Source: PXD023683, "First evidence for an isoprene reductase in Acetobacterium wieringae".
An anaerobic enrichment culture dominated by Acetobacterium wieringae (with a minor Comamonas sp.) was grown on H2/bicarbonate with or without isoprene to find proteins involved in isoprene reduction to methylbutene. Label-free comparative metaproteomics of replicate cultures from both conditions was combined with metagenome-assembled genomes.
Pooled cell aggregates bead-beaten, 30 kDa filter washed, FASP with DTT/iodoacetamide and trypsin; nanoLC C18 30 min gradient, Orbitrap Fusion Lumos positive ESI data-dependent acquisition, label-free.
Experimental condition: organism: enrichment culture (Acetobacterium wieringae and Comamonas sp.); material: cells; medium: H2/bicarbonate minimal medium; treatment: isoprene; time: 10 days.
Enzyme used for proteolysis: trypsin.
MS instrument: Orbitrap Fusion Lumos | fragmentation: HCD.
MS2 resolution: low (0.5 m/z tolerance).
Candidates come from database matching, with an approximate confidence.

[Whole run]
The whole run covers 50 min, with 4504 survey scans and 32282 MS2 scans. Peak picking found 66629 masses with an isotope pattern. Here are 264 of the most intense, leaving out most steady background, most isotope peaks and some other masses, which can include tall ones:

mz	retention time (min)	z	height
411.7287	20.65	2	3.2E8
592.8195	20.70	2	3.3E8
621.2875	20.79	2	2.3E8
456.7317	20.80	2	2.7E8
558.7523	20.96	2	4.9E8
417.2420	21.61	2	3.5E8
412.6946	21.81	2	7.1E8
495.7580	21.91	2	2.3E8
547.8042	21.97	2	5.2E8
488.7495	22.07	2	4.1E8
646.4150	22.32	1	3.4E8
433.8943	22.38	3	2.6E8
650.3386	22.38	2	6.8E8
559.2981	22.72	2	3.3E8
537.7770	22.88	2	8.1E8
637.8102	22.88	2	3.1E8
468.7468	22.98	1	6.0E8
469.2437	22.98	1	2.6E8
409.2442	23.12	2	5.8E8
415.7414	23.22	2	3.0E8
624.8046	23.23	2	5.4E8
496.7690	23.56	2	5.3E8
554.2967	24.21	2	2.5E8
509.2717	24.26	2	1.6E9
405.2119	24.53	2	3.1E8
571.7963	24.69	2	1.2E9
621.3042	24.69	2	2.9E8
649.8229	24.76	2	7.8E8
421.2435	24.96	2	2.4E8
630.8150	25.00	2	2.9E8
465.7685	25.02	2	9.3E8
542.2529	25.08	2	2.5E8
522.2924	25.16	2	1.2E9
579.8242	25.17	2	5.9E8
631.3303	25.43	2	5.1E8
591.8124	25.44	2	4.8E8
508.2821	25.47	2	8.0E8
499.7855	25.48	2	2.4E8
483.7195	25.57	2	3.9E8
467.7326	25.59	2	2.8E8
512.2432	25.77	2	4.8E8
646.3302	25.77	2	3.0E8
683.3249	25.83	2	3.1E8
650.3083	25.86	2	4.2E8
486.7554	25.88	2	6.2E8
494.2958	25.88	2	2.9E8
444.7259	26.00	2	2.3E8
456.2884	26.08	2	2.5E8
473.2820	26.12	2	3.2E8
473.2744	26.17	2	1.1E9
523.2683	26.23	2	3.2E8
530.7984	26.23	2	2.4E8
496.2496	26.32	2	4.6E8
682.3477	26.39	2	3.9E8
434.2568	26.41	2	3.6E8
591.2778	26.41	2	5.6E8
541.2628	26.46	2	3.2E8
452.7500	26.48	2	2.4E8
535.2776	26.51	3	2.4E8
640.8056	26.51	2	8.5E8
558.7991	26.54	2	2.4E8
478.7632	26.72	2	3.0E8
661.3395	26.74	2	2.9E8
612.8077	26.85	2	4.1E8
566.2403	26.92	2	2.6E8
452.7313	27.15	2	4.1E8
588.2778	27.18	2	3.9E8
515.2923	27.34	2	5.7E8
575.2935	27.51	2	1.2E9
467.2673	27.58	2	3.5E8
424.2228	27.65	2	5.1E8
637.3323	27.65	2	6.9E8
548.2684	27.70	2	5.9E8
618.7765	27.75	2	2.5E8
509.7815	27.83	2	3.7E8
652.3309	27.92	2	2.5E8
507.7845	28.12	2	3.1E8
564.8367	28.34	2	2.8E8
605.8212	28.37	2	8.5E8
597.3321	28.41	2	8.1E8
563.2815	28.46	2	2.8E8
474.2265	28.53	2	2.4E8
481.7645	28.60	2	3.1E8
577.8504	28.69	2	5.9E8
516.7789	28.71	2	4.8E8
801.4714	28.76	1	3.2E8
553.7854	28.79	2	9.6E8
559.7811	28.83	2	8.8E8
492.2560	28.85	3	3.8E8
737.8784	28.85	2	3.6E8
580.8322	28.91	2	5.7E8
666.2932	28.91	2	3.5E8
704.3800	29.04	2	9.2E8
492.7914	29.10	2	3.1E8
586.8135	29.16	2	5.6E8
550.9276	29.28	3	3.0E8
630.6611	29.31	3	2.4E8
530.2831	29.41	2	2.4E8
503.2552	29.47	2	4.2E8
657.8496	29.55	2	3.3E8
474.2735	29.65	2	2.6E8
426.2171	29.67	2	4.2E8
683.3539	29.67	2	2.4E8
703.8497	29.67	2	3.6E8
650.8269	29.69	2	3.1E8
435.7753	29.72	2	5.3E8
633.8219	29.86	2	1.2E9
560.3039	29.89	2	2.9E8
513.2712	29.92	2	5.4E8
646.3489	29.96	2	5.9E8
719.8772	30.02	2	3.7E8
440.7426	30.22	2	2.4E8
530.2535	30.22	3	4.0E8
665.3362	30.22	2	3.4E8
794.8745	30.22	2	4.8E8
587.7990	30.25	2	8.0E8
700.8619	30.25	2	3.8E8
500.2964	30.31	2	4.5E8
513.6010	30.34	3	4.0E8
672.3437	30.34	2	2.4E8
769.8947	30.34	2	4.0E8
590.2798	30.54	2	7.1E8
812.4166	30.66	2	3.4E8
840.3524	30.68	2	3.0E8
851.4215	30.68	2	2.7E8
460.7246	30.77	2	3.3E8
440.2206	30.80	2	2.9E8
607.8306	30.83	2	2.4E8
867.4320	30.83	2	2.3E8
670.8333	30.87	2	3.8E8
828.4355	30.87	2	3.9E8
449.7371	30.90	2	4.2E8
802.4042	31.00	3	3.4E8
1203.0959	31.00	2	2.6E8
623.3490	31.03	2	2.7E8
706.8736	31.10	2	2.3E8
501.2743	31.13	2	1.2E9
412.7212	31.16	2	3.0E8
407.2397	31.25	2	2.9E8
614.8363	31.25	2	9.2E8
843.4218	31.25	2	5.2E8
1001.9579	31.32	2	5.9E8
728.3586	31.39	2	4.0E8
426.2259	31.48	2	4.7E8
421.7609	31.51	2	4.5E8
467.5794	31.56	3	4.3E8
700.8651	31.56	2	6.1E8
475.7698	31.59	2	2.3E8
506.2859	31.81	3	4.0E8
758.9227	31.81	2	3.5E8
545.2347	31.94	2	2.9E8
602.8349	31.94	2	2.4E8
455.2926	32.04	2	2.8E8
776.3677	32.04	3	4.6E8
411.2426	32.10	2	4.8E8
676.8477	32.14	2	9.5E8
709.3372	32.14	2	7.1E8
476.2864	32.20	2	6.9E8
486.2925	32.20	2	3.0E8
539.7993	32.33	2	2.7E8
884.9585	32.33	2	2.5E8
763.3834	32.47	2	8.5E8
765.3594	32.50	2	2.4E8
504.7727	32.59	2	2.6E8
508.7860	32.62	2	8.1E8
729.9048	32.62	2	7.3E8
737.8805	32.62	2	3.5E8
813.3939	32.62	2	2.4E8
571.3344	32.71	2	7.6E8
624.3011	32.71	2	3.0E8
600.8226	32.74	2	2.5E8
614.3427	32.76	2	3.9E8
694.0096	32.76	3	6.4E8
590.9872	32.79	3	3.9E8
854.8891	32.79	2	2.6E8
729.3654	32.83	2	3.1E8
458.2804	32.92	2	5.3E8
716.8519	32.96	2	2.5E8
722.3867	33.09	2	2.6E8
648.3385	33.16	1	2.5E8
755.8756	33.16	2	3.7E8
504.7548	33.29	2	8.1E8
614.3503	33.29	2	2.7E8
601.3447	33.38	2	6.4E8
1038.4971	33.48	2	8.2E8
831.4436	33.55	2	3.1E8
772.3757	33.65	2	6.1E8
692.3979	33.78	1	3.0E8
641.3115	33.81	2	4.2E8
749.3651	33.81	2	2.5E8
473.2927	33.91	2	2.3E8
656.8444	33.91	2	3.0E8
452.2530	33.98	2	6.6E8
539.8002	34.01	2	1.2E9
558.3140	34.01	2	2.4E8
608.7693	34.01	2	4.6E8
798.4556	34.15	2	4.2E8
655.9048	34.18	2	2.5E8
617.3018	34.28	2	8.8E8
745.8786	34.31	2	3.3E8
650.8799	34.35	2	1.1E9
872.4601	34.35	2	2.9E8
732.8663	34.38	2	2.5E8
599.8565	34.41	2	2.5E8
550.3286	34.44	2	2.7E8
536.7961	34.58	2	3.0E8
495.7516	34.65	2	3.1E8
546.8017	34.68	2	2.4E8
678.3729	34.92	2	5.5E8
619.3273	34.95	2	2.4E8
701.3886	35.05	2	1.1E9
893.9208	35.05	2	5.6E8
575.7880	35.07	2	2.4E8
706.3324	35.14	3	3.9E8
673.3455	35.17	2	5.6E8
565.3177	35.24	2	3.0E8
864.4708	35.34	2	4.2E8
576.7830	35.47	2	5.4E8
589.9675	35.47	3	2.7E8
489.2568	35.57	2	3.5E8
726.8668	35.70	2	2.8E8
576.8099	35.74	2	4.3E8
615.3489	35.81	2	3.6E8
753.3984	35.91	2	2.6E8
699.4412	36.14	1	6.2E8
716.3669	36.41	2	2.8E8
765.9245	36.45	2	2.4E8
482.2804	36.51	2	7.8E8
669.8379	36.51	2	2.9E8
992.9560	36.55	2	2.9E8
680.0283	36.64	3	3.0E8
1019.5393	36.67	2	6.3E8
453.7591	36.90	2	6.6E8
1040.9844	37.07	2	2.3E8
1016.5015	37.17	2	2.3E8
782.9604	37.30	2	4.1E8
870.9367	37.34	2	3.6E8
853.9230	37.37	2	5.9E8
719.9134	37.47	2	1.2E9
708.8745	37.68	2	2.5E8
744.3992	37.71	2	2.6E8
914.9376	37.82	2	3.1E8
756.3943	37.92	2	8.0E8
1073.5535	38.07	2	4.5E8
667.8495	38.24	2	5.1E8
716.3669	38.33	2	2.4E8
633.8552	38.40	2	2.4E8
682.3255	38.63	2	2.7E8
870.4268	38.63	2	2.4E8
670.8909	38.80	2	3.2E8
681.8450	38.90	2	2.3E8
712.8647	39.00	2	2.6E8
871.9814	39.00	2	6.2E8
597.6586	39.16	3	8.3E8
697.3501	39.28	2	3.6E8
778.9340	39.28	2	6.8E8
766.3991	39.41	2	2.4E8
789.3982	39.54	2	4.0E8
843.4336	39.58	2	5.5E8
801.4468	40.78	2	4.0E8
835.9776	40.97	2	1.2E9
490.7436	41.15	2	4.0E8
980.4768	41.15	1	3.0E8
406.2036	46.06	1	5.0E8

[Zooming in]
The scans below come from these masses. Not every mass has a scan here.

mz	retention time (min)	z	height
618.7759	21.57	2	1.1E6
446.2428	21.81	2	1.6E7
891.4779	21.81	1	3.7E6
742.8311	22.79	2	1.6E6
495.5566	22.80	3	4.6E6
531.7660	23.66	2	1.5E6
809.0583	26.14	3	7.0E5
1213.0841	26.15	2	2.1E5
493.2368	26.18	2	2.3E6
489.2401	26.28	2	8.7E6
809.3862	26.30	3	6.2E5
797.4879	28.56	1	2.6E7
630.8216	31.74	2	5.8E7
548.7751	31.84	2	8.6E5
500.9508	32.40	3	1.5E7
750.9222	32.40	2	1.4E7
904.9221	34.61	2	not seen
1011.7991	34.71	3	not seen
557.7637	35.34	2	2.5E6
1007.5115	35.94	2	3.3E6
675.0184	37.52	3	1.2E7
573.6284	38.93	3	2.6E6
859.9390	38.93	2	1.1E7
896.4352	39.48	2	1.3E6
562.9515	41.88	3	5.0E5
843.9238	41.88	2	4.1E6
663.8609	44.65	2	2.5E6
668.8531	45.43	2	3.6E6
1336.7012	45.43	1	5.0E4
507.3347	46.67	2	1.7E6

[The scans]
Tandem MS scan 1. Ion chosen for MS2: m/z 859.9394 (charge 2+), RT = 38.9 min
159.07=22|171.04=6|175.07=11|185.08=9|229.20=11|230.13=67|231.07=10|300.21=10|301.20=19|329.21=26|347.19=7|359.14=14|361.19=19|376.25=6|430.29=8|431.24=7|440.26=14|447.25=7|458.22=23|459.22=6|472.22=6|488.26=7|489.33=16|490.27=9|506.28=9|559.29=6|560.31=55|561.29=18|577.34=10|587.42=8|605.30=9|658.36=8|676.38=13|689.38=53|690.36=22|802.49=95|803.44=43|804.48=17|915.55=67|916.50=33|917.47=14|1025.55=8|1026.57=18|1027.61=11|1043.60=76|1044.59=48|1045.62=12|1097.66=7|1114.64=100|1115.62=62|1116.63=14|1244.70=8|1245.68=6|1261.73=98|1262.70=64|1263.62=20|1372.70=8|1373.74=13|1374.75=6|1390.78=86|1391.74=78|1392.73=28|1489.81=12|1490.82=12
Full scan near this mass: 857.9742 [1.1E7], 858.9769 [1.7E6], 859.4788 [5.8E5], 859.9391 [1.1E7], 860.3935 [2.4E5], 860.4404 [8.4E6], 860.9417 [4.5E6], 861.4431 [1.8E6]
Candidates:
1. SAAVEFAQILEAQGER 99%
Interpreted peaks: 159.07 (b(2)), 175.07 (y(1)), 230.13 (b(3)), 301.20 (a(4)), 329.21 (b(4)), 361.19 (y(3)), 430.29 (a(5)), 440.26 (b(5)-H2O), 458.22 (b(5)), 459.22 (b(5) isotope), 472.22 (y(4)-NH3), 489.33 (y(4)), 560.31 (y(5)), 561.29 (y(5) isotope), 577.34 (a(6)), 587.42 (b(6)-H2O), 605.30 (b(6)), 658.36 (b(7)-H2O), 676.38 (b(7)), 689.38 (y(6)), 690.36 (y(6) isotope), 802.49 (y(7)), 803.44 (y(7) isotope), 804.48 (b(8)), 915.55 (y(8)), 916.50 (y(8) isotope), 1025.55 (y(9)-H2O), 1026.57 (y(9)-NH3), 1027.61 (y(9)-NH3 isotope), 1043.60 (y(9)), 1044.59 (y(9) isotope), 1097.66 (y(10)-NH3), 1114.64 (y(10)), 1115.62 (y(10) isotope), 1244.70 (y(11)-NH3), 1245.68 (y(11)-NH3 isotope), 1261.73 (y(11)), 1262.70 (y(11) isotope), 1372.70 (y(12)-H2O), 1373.74 (y(12)-NH3), 1374.75 (y(12)-NH3 isotope), 1390.78 (y(12)), 1391.74 (y(12) isotope), 1489.81 (y(13)), 1490.82 (y(13) isotope)

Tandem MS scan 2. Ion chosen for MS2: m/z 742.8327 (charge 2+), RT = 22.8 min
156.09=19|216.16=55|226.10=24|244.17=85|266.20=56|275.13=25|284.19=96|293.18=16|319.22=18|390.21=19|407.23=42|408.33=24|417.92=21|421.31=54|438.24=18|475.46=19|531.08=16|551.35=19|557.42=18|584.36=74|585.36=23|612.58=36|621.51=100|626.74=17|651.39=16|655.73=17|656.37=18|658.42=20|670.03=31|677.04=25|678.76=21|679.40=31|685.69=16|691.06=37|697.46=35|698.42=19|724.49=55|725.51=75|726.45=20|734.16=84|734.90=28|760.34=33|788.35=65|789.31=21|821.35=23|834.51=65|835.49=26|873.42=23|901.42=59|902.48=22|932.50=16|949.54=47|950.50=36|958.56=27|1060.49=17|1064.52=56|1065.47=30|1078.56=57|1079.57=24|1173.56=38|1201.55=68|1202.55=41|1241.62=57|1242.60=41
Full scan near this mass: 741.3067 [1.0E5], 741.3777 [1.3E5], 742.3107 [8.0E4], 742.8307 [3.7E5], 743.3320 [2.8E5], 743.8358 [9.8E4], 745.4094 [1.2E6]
Candidates:
1. NEYEDHIYHHK 99%
Interpreted peaks: 216.16 (a(2)), 226.10 (b(2)-H2O), 244.17 (b(2)), 266.20 (y(2)-H2O), 284.19 (y(2)), 390.21 (b(3)-NH3), 407.23 (b(3)), 417.92 (y(6)++), 421.31 (y(3)), 475.46 (y(7)++), 584.36 (y(4)), 585.36 (y(4) isotope), 621.51 (y(9)++), 651.39 (b(5)), 670.03 (b(10)++), 677.04 (y(10)-H2O++), 697.46 (y(5)), 698.42 (y(5) isotope), 734.16 (p-H2O++), 788.35 (b(6)), 789.31 (b(6) isotope), 834.51 (y(6)), 835.49 (y(6) isotope), 873.42 (a(7)), 901.42 (b(7)), 902.48 (b(7) isotope), 932.50 (y(7)-NH3), 949.54 (y(7)), 950.50 (y(7) isotope), 1060.49 (y(8)-H2O), 1064.52 (b(8)), 1065.47 (b(8) isotope), 1078.56 (y(8)), 1079.57 (y(8) isotope), 1201.55 (b(9)), 1202.55 (b(9) isotope), 1241.62 (y(9)), 1242.60 (y(9) isotope)

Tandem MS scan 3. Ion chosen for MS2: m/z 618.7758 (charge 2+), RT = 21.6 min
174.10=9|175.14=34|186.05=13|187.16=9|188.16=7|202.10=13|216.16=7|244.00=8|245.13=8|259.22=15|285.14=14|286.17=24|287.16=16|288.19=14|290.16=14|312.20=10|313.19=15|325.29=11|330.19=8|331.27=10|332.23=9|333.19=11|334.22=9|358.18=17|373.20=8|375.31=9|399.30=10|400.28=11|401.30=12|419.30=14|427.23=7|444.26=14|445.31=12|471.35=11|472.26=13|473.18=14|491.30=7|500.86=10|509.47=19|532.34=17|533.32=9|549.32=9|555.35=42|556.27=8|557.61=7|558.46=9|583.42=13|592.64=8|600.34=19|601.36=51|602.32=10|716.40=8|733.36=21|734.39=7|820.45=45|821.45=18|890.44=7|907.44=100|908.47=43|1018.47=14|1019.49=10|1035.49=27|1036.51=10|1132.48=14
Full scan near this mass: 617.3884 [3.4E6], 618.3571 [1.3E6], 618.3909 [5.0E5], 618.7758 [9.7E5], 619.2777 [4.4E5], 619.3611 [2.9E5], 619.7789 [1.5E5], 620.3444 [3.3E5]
Candidates:
1. NSQSSNSLEDR 99%
Interpreted peaks: 174.10 (a(2)), 175.14 (y(1)), 202.10 (b(2)), 290.16 (y(2)), 312.20 (b(3)-H2O), 313.19 (b(3)-NH3), 330.19 (b(3)), 419.30 (y(3)), 532.34 (y(4)), 600.34 (b(6)-H2O), 601.36 (y(5)-H2O or b(6)-NH3), 733.36 (y(6)), 734.39 (y(6) isotope), 820.45 (y(7)), 821.45 (y(7) isotope), 890.44 (y(8)-NH3), 907.44 (y(8)), 908.47 (y(8) isotope), 1018.47 (y(9)-NH3), 1019.49 (y(9)-NH3 isotope), 1035.49 (y(9)), 1036.51 (y(9) isotope)

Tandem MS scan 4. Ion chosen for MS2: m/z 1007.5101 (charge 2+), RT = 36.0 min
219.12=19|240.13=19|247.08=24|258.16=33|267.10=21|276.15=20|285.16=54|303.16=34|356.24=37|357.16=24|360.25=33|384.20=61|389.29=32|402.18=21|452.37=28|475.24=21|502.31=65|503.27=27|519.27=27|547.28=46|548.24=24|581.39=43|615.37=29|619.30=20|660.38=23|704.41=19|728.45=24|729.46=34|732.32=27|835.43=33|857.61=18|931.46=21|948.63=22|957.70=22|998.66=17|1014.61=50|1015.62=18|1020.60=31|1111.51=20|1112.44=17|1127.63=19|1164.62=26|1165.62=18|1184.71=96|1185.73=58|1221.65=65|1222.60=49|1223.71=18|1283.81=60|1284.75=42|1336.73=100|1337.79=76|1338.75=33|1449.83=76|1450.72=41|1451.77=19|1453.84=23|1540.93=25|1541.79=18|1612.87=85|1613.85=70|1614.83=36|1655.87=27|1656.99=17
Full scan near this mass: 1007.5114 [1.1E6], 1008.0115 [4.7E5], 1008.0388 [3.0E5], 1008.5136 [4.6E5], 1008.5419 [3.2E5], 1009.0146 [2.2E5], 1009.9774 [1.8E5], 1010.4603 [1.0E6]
Candidates:
1. GSGTVYLDGGSYQNIILEK 99%
Interpreted peaks: 258.16 (y(2)-H2O), 276.15 (y(2)), 285.16 (b(4)-H2O), 303.16 (b(4)), 384.20 (b(5)-H2O), 389.29 (y(3)), 402.18 (b(5)), 502.31 (y(4)), 503.27 (y(4) isotope), 547.28 (b(6)-H2O), 615.37 (y(5)), 660.38 (b(7)-H2O), 729.46 (y(6)), 857.61 (y(7)), 998.66 (p-H2O++), 1020.60 (y(8)), 1164.62 (y(10)), 1165.62 (y(10) isotope), 1221.65 (y(11)), 1222.60 (y(11) isotope), 1336.73 (y(12)), 1337.79 (y(12) isotope), 1449.83 (y(13)), 1450.72 (y(13) isotope), 1612.87 (y(14)), 1613.85 (y(14) isotope)

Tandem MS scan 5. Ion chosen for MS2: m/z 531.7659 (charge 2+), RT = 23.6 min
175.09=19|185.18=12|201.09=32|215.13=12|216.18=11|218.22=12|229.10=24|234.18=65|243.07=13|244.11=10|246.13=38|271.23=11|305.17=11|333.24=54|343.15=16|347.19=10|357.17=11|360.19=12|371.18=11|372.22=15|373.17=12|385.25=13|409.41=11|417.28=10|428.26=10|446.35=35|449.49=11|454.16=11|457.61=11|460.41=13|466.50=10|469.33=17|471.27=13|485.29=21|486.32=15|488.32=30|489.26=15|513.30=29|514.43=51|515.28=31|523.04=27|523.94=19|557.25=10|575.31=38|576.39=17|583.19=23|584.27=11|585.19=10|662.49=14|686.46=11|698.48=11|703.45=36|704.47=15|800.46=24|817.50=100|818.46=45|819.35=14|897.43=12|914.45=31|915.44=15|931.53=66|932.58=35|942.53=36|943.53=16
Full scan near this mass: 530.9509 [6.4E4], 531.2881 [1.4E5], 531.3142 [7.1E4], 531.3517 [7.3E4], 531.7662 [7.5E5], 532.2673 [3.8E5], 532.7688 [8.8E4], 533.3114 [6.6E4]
Candidates:
1. MNNQEIVSK 99%
Interpreted peaks: 218.22 (a(2)), 229.10 (b(2)-NH3), 234.18 (y(2)), 246.13 (b(2)), 333.24 (y(3)), 343.15 (b(3)-NH3), 360.19 (b(3)), 409.41 (y(7)++), 446.35 (y(4)), 466.50 (y(8)++), 488.32 (b(4)), 523.04 (p-H2O++), 575.31 (y(5)), 576.39 (y(5) isotope), 703.45 (y(6)), 704.47 (y(6) isotope), 800.46 (y(7)-NH3), 817.50 (y(7)), 818.46 (y(7) isotope), 931.53 (y(8)), 932.58 (y(8) isotope)

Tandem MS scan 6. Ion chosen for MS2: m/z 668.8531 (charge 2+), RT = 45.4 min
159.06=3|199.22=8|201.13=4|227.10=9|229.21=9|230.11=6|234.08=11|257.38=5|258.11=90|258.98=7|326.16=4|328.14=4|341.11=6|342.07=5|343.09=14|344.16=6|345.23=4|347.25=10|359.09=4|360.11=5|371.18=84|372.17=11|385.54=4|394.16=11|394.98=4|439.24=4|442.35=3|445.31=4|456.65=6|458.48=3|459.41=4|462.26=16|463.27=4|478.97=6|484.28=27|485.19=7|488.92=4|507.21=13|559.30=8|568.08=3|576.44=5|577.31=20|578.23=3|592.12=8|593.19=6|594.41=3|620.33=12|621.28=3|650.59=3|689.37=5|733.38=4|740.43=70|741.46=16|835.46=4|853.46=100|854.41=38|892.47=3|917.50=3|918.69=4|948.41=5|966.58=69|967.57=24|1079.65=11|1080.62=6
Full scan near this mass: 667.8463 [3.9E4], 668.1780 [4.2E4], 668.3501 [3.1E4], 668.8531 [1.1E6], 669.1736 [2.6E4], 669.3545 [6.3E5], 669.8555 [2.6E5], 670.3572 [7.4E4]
Candidates:
1. (carb)-DVLIIYDDLSK 90%
Interpreted peaks: 159.06 (b(1)), 234.08 (y(2)), 258.11 (b(2)), 343.09 (a(3)), 347.25 (y(3)), 371.18 (b(3)), 372.17 (b(3) isotope), 445.31 (y(4)-NH3), 462.26 (y(4)), 463.27 (y(4) isotope), 484.28 (b(4)), 485.19 (b(4) isotope), 559.30 (y(5)-H2O), 577.31 (y(5)), 578.23 (y(5) isotope), 740.43 (y(6)), 741.46 (y(6) isotope), 835.46 (y(7)-H2O), 853.46 (y(7)), 854.41 (y(7) isotope), 966.58 (y(8)), 967.57 (y(8) isotope), 1079.65 (y(9)), 1080.62 (y(9) isotope)

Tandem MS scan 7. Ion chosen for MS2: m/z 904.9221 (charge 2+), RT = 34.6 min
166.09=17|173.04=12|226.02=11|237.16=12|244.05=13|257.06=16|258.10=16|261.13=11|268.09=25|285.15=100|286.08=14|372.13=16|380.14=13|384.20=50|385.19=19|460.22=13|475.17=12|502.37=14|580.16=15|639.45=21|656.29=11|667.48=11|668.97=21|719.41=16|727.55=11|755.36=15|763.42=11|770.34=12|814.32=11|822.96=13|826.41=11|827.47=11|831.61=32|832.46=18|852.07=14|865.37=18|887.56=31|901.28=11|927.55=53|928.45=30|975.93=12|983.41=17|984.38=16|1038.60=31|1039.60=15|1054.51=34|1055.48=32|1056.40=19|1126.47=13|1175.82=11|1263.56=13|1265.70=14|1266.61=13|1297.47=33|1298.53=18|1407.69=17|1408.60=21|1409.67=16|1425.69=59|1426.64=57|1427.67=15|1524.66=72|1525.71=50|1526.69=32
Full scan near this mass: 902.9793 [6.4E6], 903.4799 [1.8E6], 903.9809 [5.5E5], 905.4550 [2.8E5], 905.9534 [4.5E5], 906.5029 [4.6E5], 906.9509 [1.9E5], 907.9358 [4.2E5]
Candidates: unknown

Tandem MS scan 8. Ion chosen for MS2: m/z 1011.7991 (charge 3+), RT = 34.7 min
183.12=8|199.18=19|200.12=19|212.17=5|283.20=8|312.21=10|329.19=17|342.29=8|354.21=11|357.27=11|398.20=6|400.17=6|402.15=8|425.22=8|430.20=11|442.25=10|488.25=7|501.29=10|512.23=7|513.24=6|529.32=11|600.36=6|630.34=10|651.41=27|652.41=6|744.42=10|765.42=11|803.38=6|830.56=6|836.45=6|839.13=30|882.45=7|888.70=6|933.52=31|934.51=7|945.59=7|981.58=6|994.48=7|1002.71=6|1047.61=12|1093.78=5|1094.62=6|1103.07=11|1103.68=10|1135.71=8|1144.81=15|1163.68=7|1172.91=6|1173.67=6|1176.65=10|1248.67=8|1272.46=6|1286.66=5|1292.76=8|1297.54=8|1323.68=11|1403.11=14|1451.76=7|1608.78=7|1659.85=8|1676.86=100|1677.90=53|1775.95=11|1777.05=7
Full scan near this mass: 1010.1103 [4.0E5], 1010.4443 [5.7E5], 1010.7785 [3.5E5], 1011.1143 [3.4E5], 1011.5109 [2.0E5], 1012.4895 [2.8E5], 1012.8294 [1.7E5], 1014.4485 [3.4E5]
Candidates: unidentified

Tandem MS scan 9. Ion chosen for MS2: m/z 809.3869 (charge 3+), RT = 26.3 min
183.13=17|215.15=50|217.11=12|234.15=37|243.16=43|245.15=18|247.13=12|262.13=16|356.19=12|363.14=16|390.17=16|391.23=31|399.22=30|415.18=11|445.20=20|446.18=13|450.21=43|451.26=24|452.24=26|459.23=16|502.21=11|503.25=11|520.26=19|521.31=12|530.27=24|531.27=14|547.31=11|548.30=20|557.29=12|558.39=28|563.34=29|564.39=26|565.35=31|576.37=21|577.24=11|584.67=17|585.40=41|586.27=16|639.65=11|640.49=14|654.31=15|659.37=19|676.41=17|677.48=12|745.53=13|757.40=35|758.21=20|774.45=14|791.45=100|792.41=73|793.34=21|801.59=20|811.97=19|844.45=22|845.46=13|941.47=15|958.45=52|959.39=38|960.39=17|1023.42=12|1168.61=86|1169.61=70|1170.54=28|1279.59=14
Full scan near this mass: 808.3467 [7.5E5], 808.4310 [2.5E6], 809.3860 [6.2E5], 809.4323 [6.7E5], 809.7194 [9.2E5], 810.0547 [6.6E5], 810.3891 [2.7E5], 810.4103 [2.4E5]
Candidates:
1. EIISNN(deam)GQTTAQPINSGDSVHDK 70%
2. EIISN(deam)NGQTTAQPINSGDSVHDK 10%
3. EIISNNGQ(deam)TTAQPINSGDSVHDK 5%
4. something else 15%
The fragments leave the site open.
Interpreted peaks (first sequence): 215.15 (a(2)), 243.16 (b(2)), 245.15 (y(2)-NH3), 262.13 (y(2)), 356.19 (b(3)), 399.22 (y(3)), 557.29 (b(5)), 584.67 (y(11)++), 585.40 (y(5)), 586.27 (y(5) isotope), 654.31 (b(6)-H2O), 757.40 (y(7)), 758.21 (y(7) isotope), 844.45 (y(8)), 845.46 (y(8) isotope), 941.47 (b(9)-NH3 or y(9)-NH3), 958.45 (y(9) or b(9)), 1168.61 (y(11)), 1169.61 (y(11) isotope), 1279.59 (y(12)-NH3)

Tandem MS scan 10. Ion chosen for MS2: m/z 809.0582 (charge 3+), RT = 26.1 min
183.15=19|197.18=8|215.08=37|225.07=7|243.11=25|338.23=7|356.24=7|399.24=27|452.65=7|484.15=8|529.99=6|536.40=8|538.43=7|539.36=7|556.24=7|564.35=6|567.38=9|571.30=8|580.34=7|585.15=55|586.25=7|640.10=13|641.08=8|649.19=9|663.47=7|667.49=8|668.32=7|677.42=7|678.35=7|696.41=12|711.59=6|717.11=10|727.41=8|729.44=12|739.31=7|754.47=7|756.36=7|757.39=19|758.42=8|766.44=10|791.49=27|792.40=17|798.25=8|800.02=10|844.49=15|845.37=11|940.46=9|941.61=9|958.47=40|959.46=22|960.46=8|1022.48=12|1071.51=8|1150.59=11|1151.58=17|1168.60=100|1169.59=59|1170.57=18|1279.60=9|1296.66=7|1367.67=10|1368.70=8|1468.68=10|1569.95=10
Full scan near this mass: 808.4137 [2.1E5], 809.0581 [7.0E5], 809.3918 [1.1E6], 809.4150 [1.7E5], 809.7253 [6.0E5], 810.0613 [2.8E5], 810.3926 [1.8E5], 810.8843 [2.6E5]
Candidates:
1. EIISNNGQTTAQPINSGDSVHDK 99%
Interpreted peaks: 215.08 (a(2)), 225.07 (b(2)-H2O), 243.11 (b(2)), 338.23 (b(3)-H2O), 356.24 (b(3)), 399.24 (y(3)), 529.99 (b(10)++), 536.40 (y(10)++), 539.36 (b(5)-H2O), 556.24 (b(11)-H2O++), 567.38 (y(5)-H2O), 585.15 (y(11)++ or y(5)), 649.19 (y(12)++), 739.31 (y(7)-H2O), 757.39 (y(7)), 758.42 (y(7) isotope), 766.44 (y(22)+++), 791.49 (b(15)++), 844.49 (y(8)), 940.46 (y(9)-H2O or b(9)-NH3), 958.47 (y(9)), 959.46 (y(9) isotope), 1071.51 (y(10)), 1150.59 (y(11)-H2O), 1151.58 (y(11)-NH3), 1168.60 (y(11)), 1169.59 (y(11) isotope), 1279.60 (y(12)-NH3), 1296.66 (y(12)), 1367.67 (y(13)), 1368.70 (y(13) isotope), 1468.68 (y(14))

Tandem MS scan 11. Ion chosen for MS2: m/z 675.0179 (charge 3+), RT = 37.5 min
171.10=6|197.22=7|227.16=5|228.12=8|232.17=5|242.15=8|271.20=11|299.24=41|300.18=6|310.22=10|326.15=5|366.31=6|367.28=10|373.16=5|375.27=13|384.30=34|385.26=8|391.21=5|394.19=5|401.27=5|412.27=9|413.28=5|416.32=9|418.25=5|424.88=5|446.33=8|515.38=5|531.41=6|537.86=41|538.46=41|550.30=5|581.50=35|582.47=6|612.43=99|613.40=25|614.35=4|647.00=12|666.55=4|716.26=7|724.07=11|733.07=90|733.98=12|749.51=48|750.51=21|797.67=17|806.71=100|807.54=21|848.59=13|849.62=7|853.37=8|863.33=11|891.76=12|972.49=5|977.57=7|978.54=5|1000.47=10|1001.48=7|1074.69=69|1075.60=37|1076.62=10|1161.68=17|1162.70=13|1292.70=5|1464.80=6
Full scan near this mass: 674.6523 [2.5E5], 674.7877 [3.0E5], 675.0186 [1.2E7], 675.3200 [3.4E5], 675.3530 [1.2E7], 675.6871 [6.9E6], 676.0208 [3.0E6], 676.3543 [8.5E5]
Candidates:
1. AGIGIFN(deam)GMSPEVHPVALGR 95%
Interpreted peaks: 232.17 (y(2)), 242.15 (b(3)), 271.20 (a(4)), 299.24 (b(4)), 375.27 (y(7)++), 384.30 (a(5)), 412.27 (b(5)), 416.32 (y(4)), 424.88 (y(8)++), 515.38 (y(5)), 531.41 (a(6)), 537.86 (y(10)++), 581.50 (y(11)++), 612.43 (y(6)), 613.40 (y(6) isotope), 647.00 (y(12)++), 666.55 (y(13)-H2O++), 724.07 (y(14)-H2O++), 733.07 (y(14)++), 749.51 (y(7)), 750.51 (y(7) isotope), 797.67 (y(15)-H2O++), 806.71 (y(15)++), 848.59 (y(8)), 849.62 (y(8) isotope), 863.33 (y(16)++), 891.76 (y(17)++), 977.57 (y(9)), 978.54 (y(9) isotope), 1074.69 (y(10)), 1075.60 (y(10) isotope), 1161.68 (y(11)), 1162.70 (y(11) isotope), 1292.70 (y(12)), 1464.80 (y(14))

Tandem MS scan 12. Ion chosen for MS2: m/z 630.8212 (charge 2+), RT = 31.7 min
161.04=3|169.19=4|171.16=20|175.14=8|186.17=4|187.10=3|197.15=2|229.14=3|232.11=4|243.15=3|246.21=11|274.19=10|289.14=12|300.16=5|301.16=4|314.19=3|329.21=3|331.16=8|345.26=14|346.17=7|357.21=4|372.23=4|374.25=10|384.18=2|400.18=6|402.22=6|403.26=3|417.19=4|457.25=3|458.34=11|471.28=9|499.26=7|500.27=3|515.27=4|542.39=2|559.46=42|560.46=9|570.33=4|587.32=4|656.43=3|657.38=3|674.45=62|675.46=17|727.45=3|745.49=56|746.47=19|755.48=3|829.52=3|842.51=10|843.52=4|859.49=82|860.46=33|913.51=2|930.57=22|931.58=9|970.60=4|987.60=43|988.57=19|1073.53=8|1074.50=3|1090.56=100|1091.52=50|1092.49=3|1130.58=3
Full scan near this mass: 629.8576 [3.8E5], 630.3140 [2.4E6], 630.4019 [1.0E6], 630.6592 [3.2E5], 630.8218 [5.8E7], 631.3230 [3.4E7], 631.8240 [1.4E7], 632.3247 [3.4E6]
Candidates:
1. GICGANADTIVAR 99%
Interpreted peaks: 171.16 (b(2)), 175.14 (y(1)), 229.14 (y(2)-NH3), 246.21 (y(2) or a(3)), 274.19 (b(3)), 314.19 (b(4)-NH3), 331.16 (b(4)), 345.26 (y(3)), 374.25 (a(5)), 384.18 (b(5)-H2O), 402.22 (b(5)), 458.34 (y(4)), 499.26 (b(6)-NH3), 500.27 (b(6)-NH3 isotope), 542.39 (y(5)-NH3), 559.46 (y(5)), 560.46 (y(5) isotope), 570.33 (b(7)-NH3), 587.32 (b(7)), 656.43 (y(6)-H2O), 674.45 (y(6)), 675.46 (y(6) isotope), 727.45 (y(7)-H2O), 745.49 (y(7)), 746.47 (y(7) isotope), 842.51 (y(8)-NH3), 843.52 (y(8)-NH3 isotope), 859.49 (y(8)), 860.46 (y(8) isotope), 913.51 (y(9)-NH3), 930.57 (y(9)), 931.58 (y(9) isotope), 970.60 (y(10)-NH3), 987.60 (y(10)), 988.57 (y(10) isotope), 1073.53 (y(11)-NH3), 1074.50 (y(11)-NH3 isotope), 1090.56 (y(11)), 1091.52 (y(11) isotope)

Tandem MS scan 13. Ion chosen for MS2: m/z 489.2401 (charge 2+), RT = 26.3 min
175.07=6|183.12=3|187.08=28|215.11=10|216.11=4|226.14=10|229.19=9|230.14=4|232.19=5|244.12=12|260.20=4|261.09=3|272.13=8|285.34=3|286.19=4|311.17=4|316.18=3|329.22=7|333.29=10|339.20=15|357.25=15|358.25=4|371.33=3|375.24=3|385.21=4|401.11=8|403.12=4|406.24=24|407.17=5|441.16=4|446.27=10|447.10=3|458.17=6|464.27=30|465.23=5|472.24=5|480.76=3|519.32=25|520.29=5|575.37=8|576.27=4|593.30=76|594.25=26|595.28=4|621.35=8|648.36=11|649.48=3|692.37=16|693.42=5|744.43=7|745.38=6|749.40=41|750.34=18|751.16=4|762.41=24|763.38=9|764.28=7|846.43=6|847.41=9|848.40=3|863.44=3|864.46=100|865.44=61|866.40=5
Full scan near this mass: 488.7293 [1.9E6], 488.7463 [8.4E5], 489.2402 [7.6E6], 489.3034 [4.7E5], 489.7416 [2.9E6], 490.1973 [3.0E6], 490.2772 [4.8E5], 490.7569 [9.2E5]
Candidates:
1. LN(deam)GVEMTGR 99%
Interpreted peaks: 175.07 (y(1)), 215.11 (y(2)-NH3), 229.19 (b(2)), 232.19 (y(2)), 286.19 (b(3)), 316.18 (y(3)-NH3), 333.29 (y(3)), 357.25 (a(4)), 375.24 (y(7)++), 385.21 (b(4)), 446.27 (y(4)-H2O), 447.10 (y(4)-H2O isotope), 464.27 (y(4)), 465.23 (y(4) isotope), 575.37 (y(5)-H2O), 593.30 (y(5)), 594.25 (y(5) isotope), 692.37 (y(6)), 693.42 (y(6) isotope), 749.40 (y(7)), 750.34 (y(7) isotope), 846.43 (y(8)-H2O), 847.41 (y(8)-NH3), 848.40 (y(8)-NH3 isotope), 864.46 (y(8)), 865.44 (y(8) isotope)

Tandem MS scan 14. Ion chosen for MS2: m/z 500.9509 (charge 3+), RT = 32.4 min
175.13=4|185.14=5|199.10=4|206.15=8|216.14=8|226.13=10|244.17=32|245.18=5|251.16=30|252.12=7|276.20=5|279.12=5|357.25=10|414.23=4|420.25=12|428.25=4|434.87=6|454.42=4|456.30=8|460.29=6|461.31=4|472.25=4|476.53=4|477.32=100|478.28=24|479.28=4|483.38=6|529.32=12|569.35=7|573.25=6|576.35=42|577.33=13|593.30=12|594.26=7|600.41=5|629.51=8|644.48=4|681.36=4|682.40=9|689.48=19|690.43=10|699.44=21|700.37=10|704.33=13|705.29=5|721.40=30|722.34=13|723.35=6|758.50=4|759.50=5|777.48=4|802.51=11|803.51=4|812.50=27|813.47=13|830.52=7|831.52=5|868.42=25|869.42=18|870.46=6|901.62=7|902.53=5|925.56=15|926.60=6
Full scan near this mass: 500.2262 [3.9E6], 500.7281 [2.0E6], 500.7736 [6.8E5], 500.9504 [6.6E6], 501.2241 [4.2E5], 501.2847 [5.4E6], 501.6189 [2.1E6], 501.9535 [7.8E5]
Candidates:
1. NELDKVILVGGSTR 99%
Interpreted peaks: 175.13 (y(1)), 216.14 (a(2)), 226.13 (b(2)-H2O), 244.17 (b(2)), 276.20 (y(2)), 357.25 (b(3)), 420.25 (y(4)), 460.29 (y(5)-NH3), 472.25 (b(4)), 477.32 (y(5)), 478.28 (y(5) isotope), 576.35 (y(6)), 577.33 (y(6) isotope), 600.41 (b(5)), 629.51 (y(12)++), 681.36 (b(6)-H2O), 682.40 (b(6)-NH3), 689.48 (y(7)), 690.43 (y(7) isotope), 699.44 (b(6)), 700.37 (b(6) isotope), 802.51 (y(8)), 803.51 (y(8) isotope), 812.50 (b(7)), 813.47 (b(7) isotope), 901.62 (y(9)), 925.56 (b(8)), 926.60 (b(8) isotope)

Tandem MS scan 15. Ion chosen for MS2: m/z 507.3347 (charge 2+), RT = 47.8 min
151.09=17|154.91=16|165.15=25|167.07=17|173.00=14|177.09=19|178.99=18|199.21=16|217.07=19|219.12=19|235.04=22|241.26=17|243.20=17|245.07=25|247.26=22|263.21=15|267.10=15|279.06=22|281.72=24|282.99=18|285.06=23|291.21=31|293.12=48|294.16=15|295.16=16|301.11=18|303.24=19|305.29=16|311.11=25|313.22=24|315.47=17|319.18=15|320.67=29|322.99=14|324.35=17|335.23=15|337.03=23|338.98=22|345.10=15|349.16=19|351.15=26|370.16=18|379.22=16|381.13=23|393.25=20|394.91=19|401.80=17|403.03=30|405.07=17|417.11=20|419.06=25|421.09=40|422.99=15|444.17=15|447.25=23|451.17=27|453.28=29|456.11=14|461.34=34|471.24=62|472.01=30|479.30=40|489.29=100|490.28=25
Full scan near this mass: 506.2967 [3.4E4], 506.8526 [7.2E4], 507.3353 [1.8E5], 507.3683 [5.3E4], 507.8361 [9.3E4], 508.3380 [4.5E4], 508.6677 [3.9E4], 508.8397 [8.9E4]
Candidates: unknown

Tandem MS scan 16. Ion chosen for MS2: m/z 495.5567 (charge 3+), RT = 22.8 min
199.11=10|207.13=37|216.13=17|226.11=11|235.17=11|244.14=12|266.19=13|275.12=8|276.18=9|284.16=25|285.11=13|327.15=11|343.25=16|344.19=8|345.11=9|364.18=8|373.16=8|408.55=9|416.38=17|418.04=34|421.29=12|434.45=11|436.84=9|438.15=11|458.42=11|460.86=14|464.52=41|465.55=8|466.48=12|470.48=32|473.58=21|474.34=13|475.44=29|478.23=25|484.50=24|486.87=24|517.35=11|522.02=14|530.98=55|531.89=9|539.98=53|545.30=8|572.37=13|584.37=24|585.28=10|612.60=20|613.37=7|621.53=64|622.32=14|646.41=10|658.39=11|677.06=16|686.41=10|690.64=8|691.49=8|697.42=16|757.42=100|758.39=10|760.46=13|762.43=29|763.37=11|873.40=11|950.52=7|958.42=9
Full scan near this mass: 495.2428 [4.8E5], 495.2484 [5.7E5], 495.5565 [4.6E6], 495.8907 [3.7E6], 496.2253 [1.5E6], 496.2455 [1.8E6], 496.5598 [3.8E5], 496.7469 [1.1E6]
Same neutral mass as scan 2, at another charge and at about the same time. The peaks in common include that scan's b(2), y(2), y(3), y(4), y(5), y(6)++, y(7)++ and y(9)++.
Candidates:
1. NEYEDHIYHHK 99%
Interpreted peaks: 216.13 (a(2)), 226.11 (b(2)-H2O), 244.14 (b(2)), 266.19 (y(2)-H2O), 284.16 (y(2)), 418.04 (y(6)++), 421.29 (y(3)), 475.44 (y(7)++), 530.98 (y(8)-H2O++), 539.98 (y(8)++), 584.37 (y(4)), 585.28 (y(4) isotope), 621.53 (y(9)++), 697.42 (y(5))

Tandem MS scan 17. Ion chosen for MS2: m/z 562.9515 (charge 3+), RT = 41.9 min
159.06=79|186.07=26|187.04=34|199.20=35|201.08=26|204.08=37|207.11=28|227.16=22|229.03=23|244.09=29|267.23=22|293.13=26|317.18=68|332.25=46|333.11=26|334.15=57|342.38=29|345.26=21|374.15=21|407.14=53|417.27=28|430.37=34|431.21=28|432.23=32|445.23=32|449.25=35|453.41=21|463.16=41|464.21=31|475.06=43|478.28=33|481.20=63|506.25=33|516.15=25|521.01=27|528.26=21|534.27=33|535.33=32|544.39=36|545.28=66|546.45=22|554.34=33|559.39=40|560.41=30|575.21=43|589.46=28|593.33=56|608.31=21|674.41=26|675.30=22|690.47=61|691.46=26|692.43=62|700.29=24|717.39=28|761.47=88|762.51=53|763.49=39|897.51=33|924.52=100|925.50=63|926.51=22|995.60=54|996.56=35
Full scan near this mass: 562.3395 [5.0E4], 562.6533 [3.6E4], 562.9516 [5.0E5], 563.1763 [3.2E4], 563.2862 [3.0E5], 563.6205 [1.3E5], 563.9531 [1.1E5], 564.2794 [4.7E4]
Candidates:
1. SVYENVAYAMEIIGK 99%
Interpreted peaks: 204.08 (y(2)), 317.18 (y(3)), 332.25 (b(3)-H2O), 430.37 (y(4)), 559.39 (y(5)), 593.33 (b(5)), 674.41 (b(6)-H2O), 690.47 (y(6)), 691.46 (y(6) isotope), 692.43 (b(6)), 761.47 (y(7)), 762.51 (y(7) isotope), 924.52 (y(8)), 925.50 (y(8) isotope), 995.60 (y(9)), 996.56 (y(9) isotope)

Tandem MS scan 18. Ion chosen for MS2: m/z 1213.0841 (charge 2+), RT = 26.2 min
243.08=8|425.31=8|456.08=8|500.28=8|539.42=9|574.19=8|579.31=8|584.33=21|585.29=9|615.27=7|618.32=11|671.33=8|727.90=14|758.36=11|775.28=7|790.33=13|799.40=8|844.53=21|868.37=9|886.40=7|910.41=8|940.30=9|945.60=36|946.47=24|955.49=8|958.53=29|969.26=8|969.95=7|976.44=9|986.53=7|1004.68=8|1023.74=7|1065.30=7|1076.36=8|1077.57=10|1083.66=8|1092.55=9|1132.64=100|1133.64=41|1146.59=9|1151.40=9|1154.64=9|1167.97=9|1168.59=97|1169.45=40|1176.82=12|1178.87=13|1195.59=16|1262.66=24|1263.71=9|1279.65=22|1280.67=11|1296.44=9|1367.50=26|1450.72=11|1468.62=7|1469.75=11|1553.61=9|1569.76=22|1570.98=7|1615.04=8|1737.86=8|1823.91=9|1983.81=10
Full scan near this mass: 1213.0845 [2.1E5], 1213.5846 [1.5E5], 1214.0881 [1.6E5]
The same neutral mass as scan 10, at another charge and at about the same time. Shared peaks include that scan's b(2), y(8), y(9), y(11), y(12), y(13) and y(14).
Candidates:
1. EIISNNGQTTAQPINSGDSVHDK 99%
Interpreted peaks: 243.08 (b(2)), 425.31 (b(4)-H2O), 539.42 (b(5)-H2O), 671.33 (b(6)), 844.53 (y(8)), 940.30 (b(9)-NH3 or y(9)-H2O), 958.53 (y(9)), 1168.59 (y(11)), 1169.45 (y(11) isotope), 1279.65 (y(12)-NH3), 1280.67 (y(12)-NH3 isotope), 1296.44 (y(12)), 1367.50 (y(13)), 1450.72 (b(14)-NH3 or y(14)-H2O), 1468.62 (y(14)), 1569.76 (y(15)), 1737.86 (y(17)-NH3), 1823.91 (b(18)-NH3)

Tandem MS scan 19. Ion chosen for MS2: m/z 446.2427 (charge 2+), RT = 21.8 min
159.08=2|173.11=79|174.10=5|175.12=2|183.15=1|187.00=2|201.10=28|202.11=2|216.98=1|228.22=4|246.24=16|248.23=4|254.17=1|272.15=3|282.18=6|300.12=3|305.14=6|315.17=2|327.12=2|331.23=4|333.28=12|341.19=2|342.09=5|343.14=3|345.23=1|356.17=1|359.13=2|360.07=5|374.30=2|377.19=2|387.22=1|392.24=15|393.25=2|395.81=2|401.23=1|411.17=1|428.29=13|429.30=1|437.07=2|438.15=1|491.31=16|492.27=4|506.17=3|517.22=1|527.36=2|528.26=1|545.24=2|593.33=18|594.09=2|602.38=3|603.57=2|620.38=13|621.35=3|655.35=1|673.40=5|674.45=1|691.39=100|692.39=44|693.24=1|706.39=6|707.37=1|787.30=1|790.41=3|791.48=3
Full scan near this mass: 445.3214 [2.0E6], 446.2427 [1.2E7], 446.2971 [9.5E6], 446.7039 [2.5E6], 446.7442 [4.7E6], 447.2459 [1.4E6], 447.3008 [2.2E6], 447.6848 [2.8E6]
Candidates:
1. TVAEVSGTK 99%
Interpreted peaks: 173.11 (a(2)), 201.10 (b(2)), 246.24 (y(5)++), 248.23 (y(2)), 272.15 (b(3)), 305.14 (y(3)), 374.30 (y(4)-H2O), 392.24 (y(4)), 393.25 (y(4) isotope), 491.31 (y(5)), 492.27 (y(5) isotope), 602.38 (y(6)-H2O), 620.38 (y(6)), 621.35 (y(6) isotope), 673.40 (y(7)-H2O), 691.39 (y(7)), 692.39 (y(7) isotope), 790.41 (y(8))

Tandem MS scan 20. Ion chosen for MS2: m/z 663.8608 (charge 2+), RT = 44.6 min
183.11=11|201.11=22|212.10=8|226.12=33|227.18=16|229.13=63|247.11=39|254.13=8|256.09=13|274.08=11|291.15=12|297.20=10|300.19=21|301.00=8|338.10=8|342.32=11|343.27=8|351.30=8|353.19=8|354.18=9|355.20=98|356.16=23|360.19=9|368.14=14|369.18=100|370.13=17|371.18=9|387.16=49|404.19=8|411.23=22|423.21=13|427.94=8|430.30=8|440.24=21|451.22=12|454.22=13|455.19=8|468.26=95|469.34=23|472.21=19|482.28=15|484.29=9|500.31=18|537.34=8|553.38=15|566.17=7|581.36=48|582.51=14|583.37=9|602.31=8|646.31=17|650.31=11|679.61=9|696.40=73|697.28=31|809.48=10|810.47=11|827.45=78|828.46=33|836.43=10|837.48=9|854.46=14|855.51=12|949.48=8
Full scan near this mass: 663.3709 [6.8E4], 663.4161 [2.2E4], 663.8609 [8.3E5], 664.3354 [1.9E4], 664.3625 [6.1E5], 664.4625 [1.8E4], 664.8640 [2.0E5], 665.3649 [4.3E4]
Candidates:
1. IDASIPQEILDL 99%
Interpreted peaks: 201.11 (a(2)), 212.10 (b(2)-NH3), 229.13 (b(2)), 247.11 (y(2)), 300.19 (b(3)), 360.19 (y(3)), 369.18 (b(4)-H2O), 370.13 (b(4)-H2O isotope), 387.16 (b(4)), 472.21 (a(5)), 482.28 (b(5)-H2O), 500.31 (b(5)), 602.31 (y(5)), 809.48 (y(7)-H2O), 810.47 (y(7)-NH3), 827.45 (y(7)), 828.46 (y(7) isotope), 836.43 (b(8)-H2O), 854.46 (b(8)), 949.48 (b(9)-H2O)

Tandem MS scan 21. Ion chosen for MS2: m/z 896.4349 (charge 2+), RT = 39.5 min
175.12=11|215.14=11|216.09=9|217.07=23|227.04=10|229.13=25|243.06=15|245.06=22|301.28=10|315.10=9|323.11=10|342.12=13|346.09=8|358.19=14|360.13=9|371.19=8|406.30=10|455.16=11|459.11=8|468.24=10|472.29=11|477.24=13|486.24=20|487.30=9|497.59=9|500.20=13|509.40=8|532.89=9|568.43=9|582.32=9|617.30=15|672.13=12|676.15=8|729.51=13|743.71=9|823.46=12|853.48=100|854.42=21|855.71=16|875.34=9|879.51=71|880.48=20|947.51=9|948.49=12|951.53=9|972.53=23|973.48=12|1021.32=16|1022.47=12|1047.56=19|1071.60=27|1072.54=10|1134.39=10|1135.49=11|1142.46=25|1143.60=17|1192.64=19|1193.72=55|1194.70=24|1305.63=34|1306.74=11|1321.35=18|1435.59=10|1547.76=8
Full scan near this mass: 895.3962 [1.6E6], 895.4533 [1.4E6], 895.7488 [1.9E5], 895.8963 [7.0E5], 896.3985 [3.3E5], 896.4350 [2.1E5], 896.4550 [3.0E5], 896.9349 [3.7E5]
Candidates:
1. MILEYAVDQFNSYAK 99%
Interpreted peaks: 217.07 (a(2)), 227.04 (b(2)-H2O), 245.06 (b(2)), 358.19 (b(3)), 468.24 (y(4)), 582.32 (y(5)), 729.51 (y(6)), 972.53 (y(8)), 973.48 (y(8) isotope), 1071.60 (y(9)), 1072.54 (y(9) isotope), 1142.46 (y(10)), 1143.60 (y(10) isotope), 1192.64 (b(10)-H2O), 1305.63 (y(11)), 1306.74 (y(11) isotope), 1547.76 (y(13))

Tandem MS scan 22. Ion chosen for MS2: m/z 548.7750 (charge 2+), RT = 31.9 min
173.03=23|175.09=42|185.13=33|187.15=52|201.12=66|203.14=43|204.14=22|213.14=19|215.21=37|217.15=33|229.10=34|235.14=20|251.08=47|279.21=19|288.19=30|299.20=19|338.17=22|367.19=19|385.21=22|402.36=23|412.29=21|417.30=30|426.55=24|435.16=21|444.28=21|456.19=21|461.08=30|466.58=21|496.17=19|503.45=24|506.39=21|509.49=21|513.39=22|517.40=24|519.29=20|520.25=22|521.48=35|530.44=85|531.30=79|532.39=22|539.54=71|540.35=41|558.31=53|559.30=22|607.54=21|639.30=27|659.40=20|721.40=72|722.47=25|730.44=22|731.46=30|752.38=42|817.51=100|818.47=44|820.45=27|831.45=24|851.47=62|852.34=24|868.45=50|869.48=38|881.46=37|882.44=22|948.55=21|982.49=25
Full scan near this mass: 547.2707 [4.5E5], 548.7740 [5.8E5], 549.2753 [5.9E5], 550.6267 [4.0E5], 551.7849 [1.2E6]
Candidates:
1. DLFYNTPAR 75%
2. something else 25%
Interpreted peaks: 175.09 (y(1)), 201.12 (a(2)), 229.10 (b(2)), 444.28 (y(4)), 539.54 (p-H2O++), 558.31 (y(5)), 559.30 (y(5) isotope), 721.40 (y(6)), 722.47 (y(6) isotope), 851.47 (b(7)), 852.34 (b(7) isotope), 868.45 (y(7))

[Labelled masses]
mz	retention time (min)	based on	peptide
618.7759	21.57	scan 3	NSQSSNSLEDR
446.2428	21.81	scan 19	TVAEVSGTK
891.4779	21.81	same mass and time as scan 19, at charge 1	TVAEVSGTK
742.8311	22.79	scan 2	NEYEDHIYHHK
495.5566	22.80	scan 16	NEYEDHIYHHK
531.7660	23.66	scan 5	MNNQEIVSK
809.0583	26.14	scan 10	EIISNNGQTTAQPINSGDSVHDK
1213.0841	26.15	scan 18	EIISNNGQTTAQPINSGDSVHDK
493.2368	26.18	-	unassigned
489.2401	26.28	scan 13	LN(deam)GVEMTGR
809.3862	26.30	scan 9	EIISNN(deam)GQTTAQPINSGDSVHDK (site uncertain)
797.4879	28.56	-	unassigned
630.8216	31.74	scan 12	GICGANADTIVAR
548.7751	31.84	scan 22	DLFYNTPAR (uncertain)
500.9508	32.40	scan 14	NELDKVILVGGSTR
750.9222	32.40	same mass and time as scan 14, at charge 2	NELDKVILVGGSTR
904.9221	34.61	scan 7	unassigned
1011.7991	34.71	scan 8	unassigned
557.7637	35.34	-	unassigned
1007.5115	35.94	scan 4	GSGTVYLDGGSYQNIILEK
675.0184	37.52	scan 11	AGIGIFN(deam)GMSPEVHPVALGR
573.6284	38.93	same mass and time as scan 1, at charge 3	SAAVEFAQILEAQGER
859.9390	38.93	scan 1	SAAVEFAQILEAQGER
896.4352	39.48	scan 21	MILEYAVDQFNSYAK
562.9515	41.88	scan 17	SVYENVAYAMEIIGK
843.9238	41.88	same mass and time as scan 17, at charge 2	SVYENVAYAMEIIGK
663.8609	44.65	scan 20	IDASIPQEILDL
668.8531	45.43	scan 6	(carb)-DVLIIYDDLSK
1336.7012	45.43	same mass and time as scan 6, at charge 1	(carb)-DVLIIYDDLSK
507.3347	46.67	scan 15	unassigned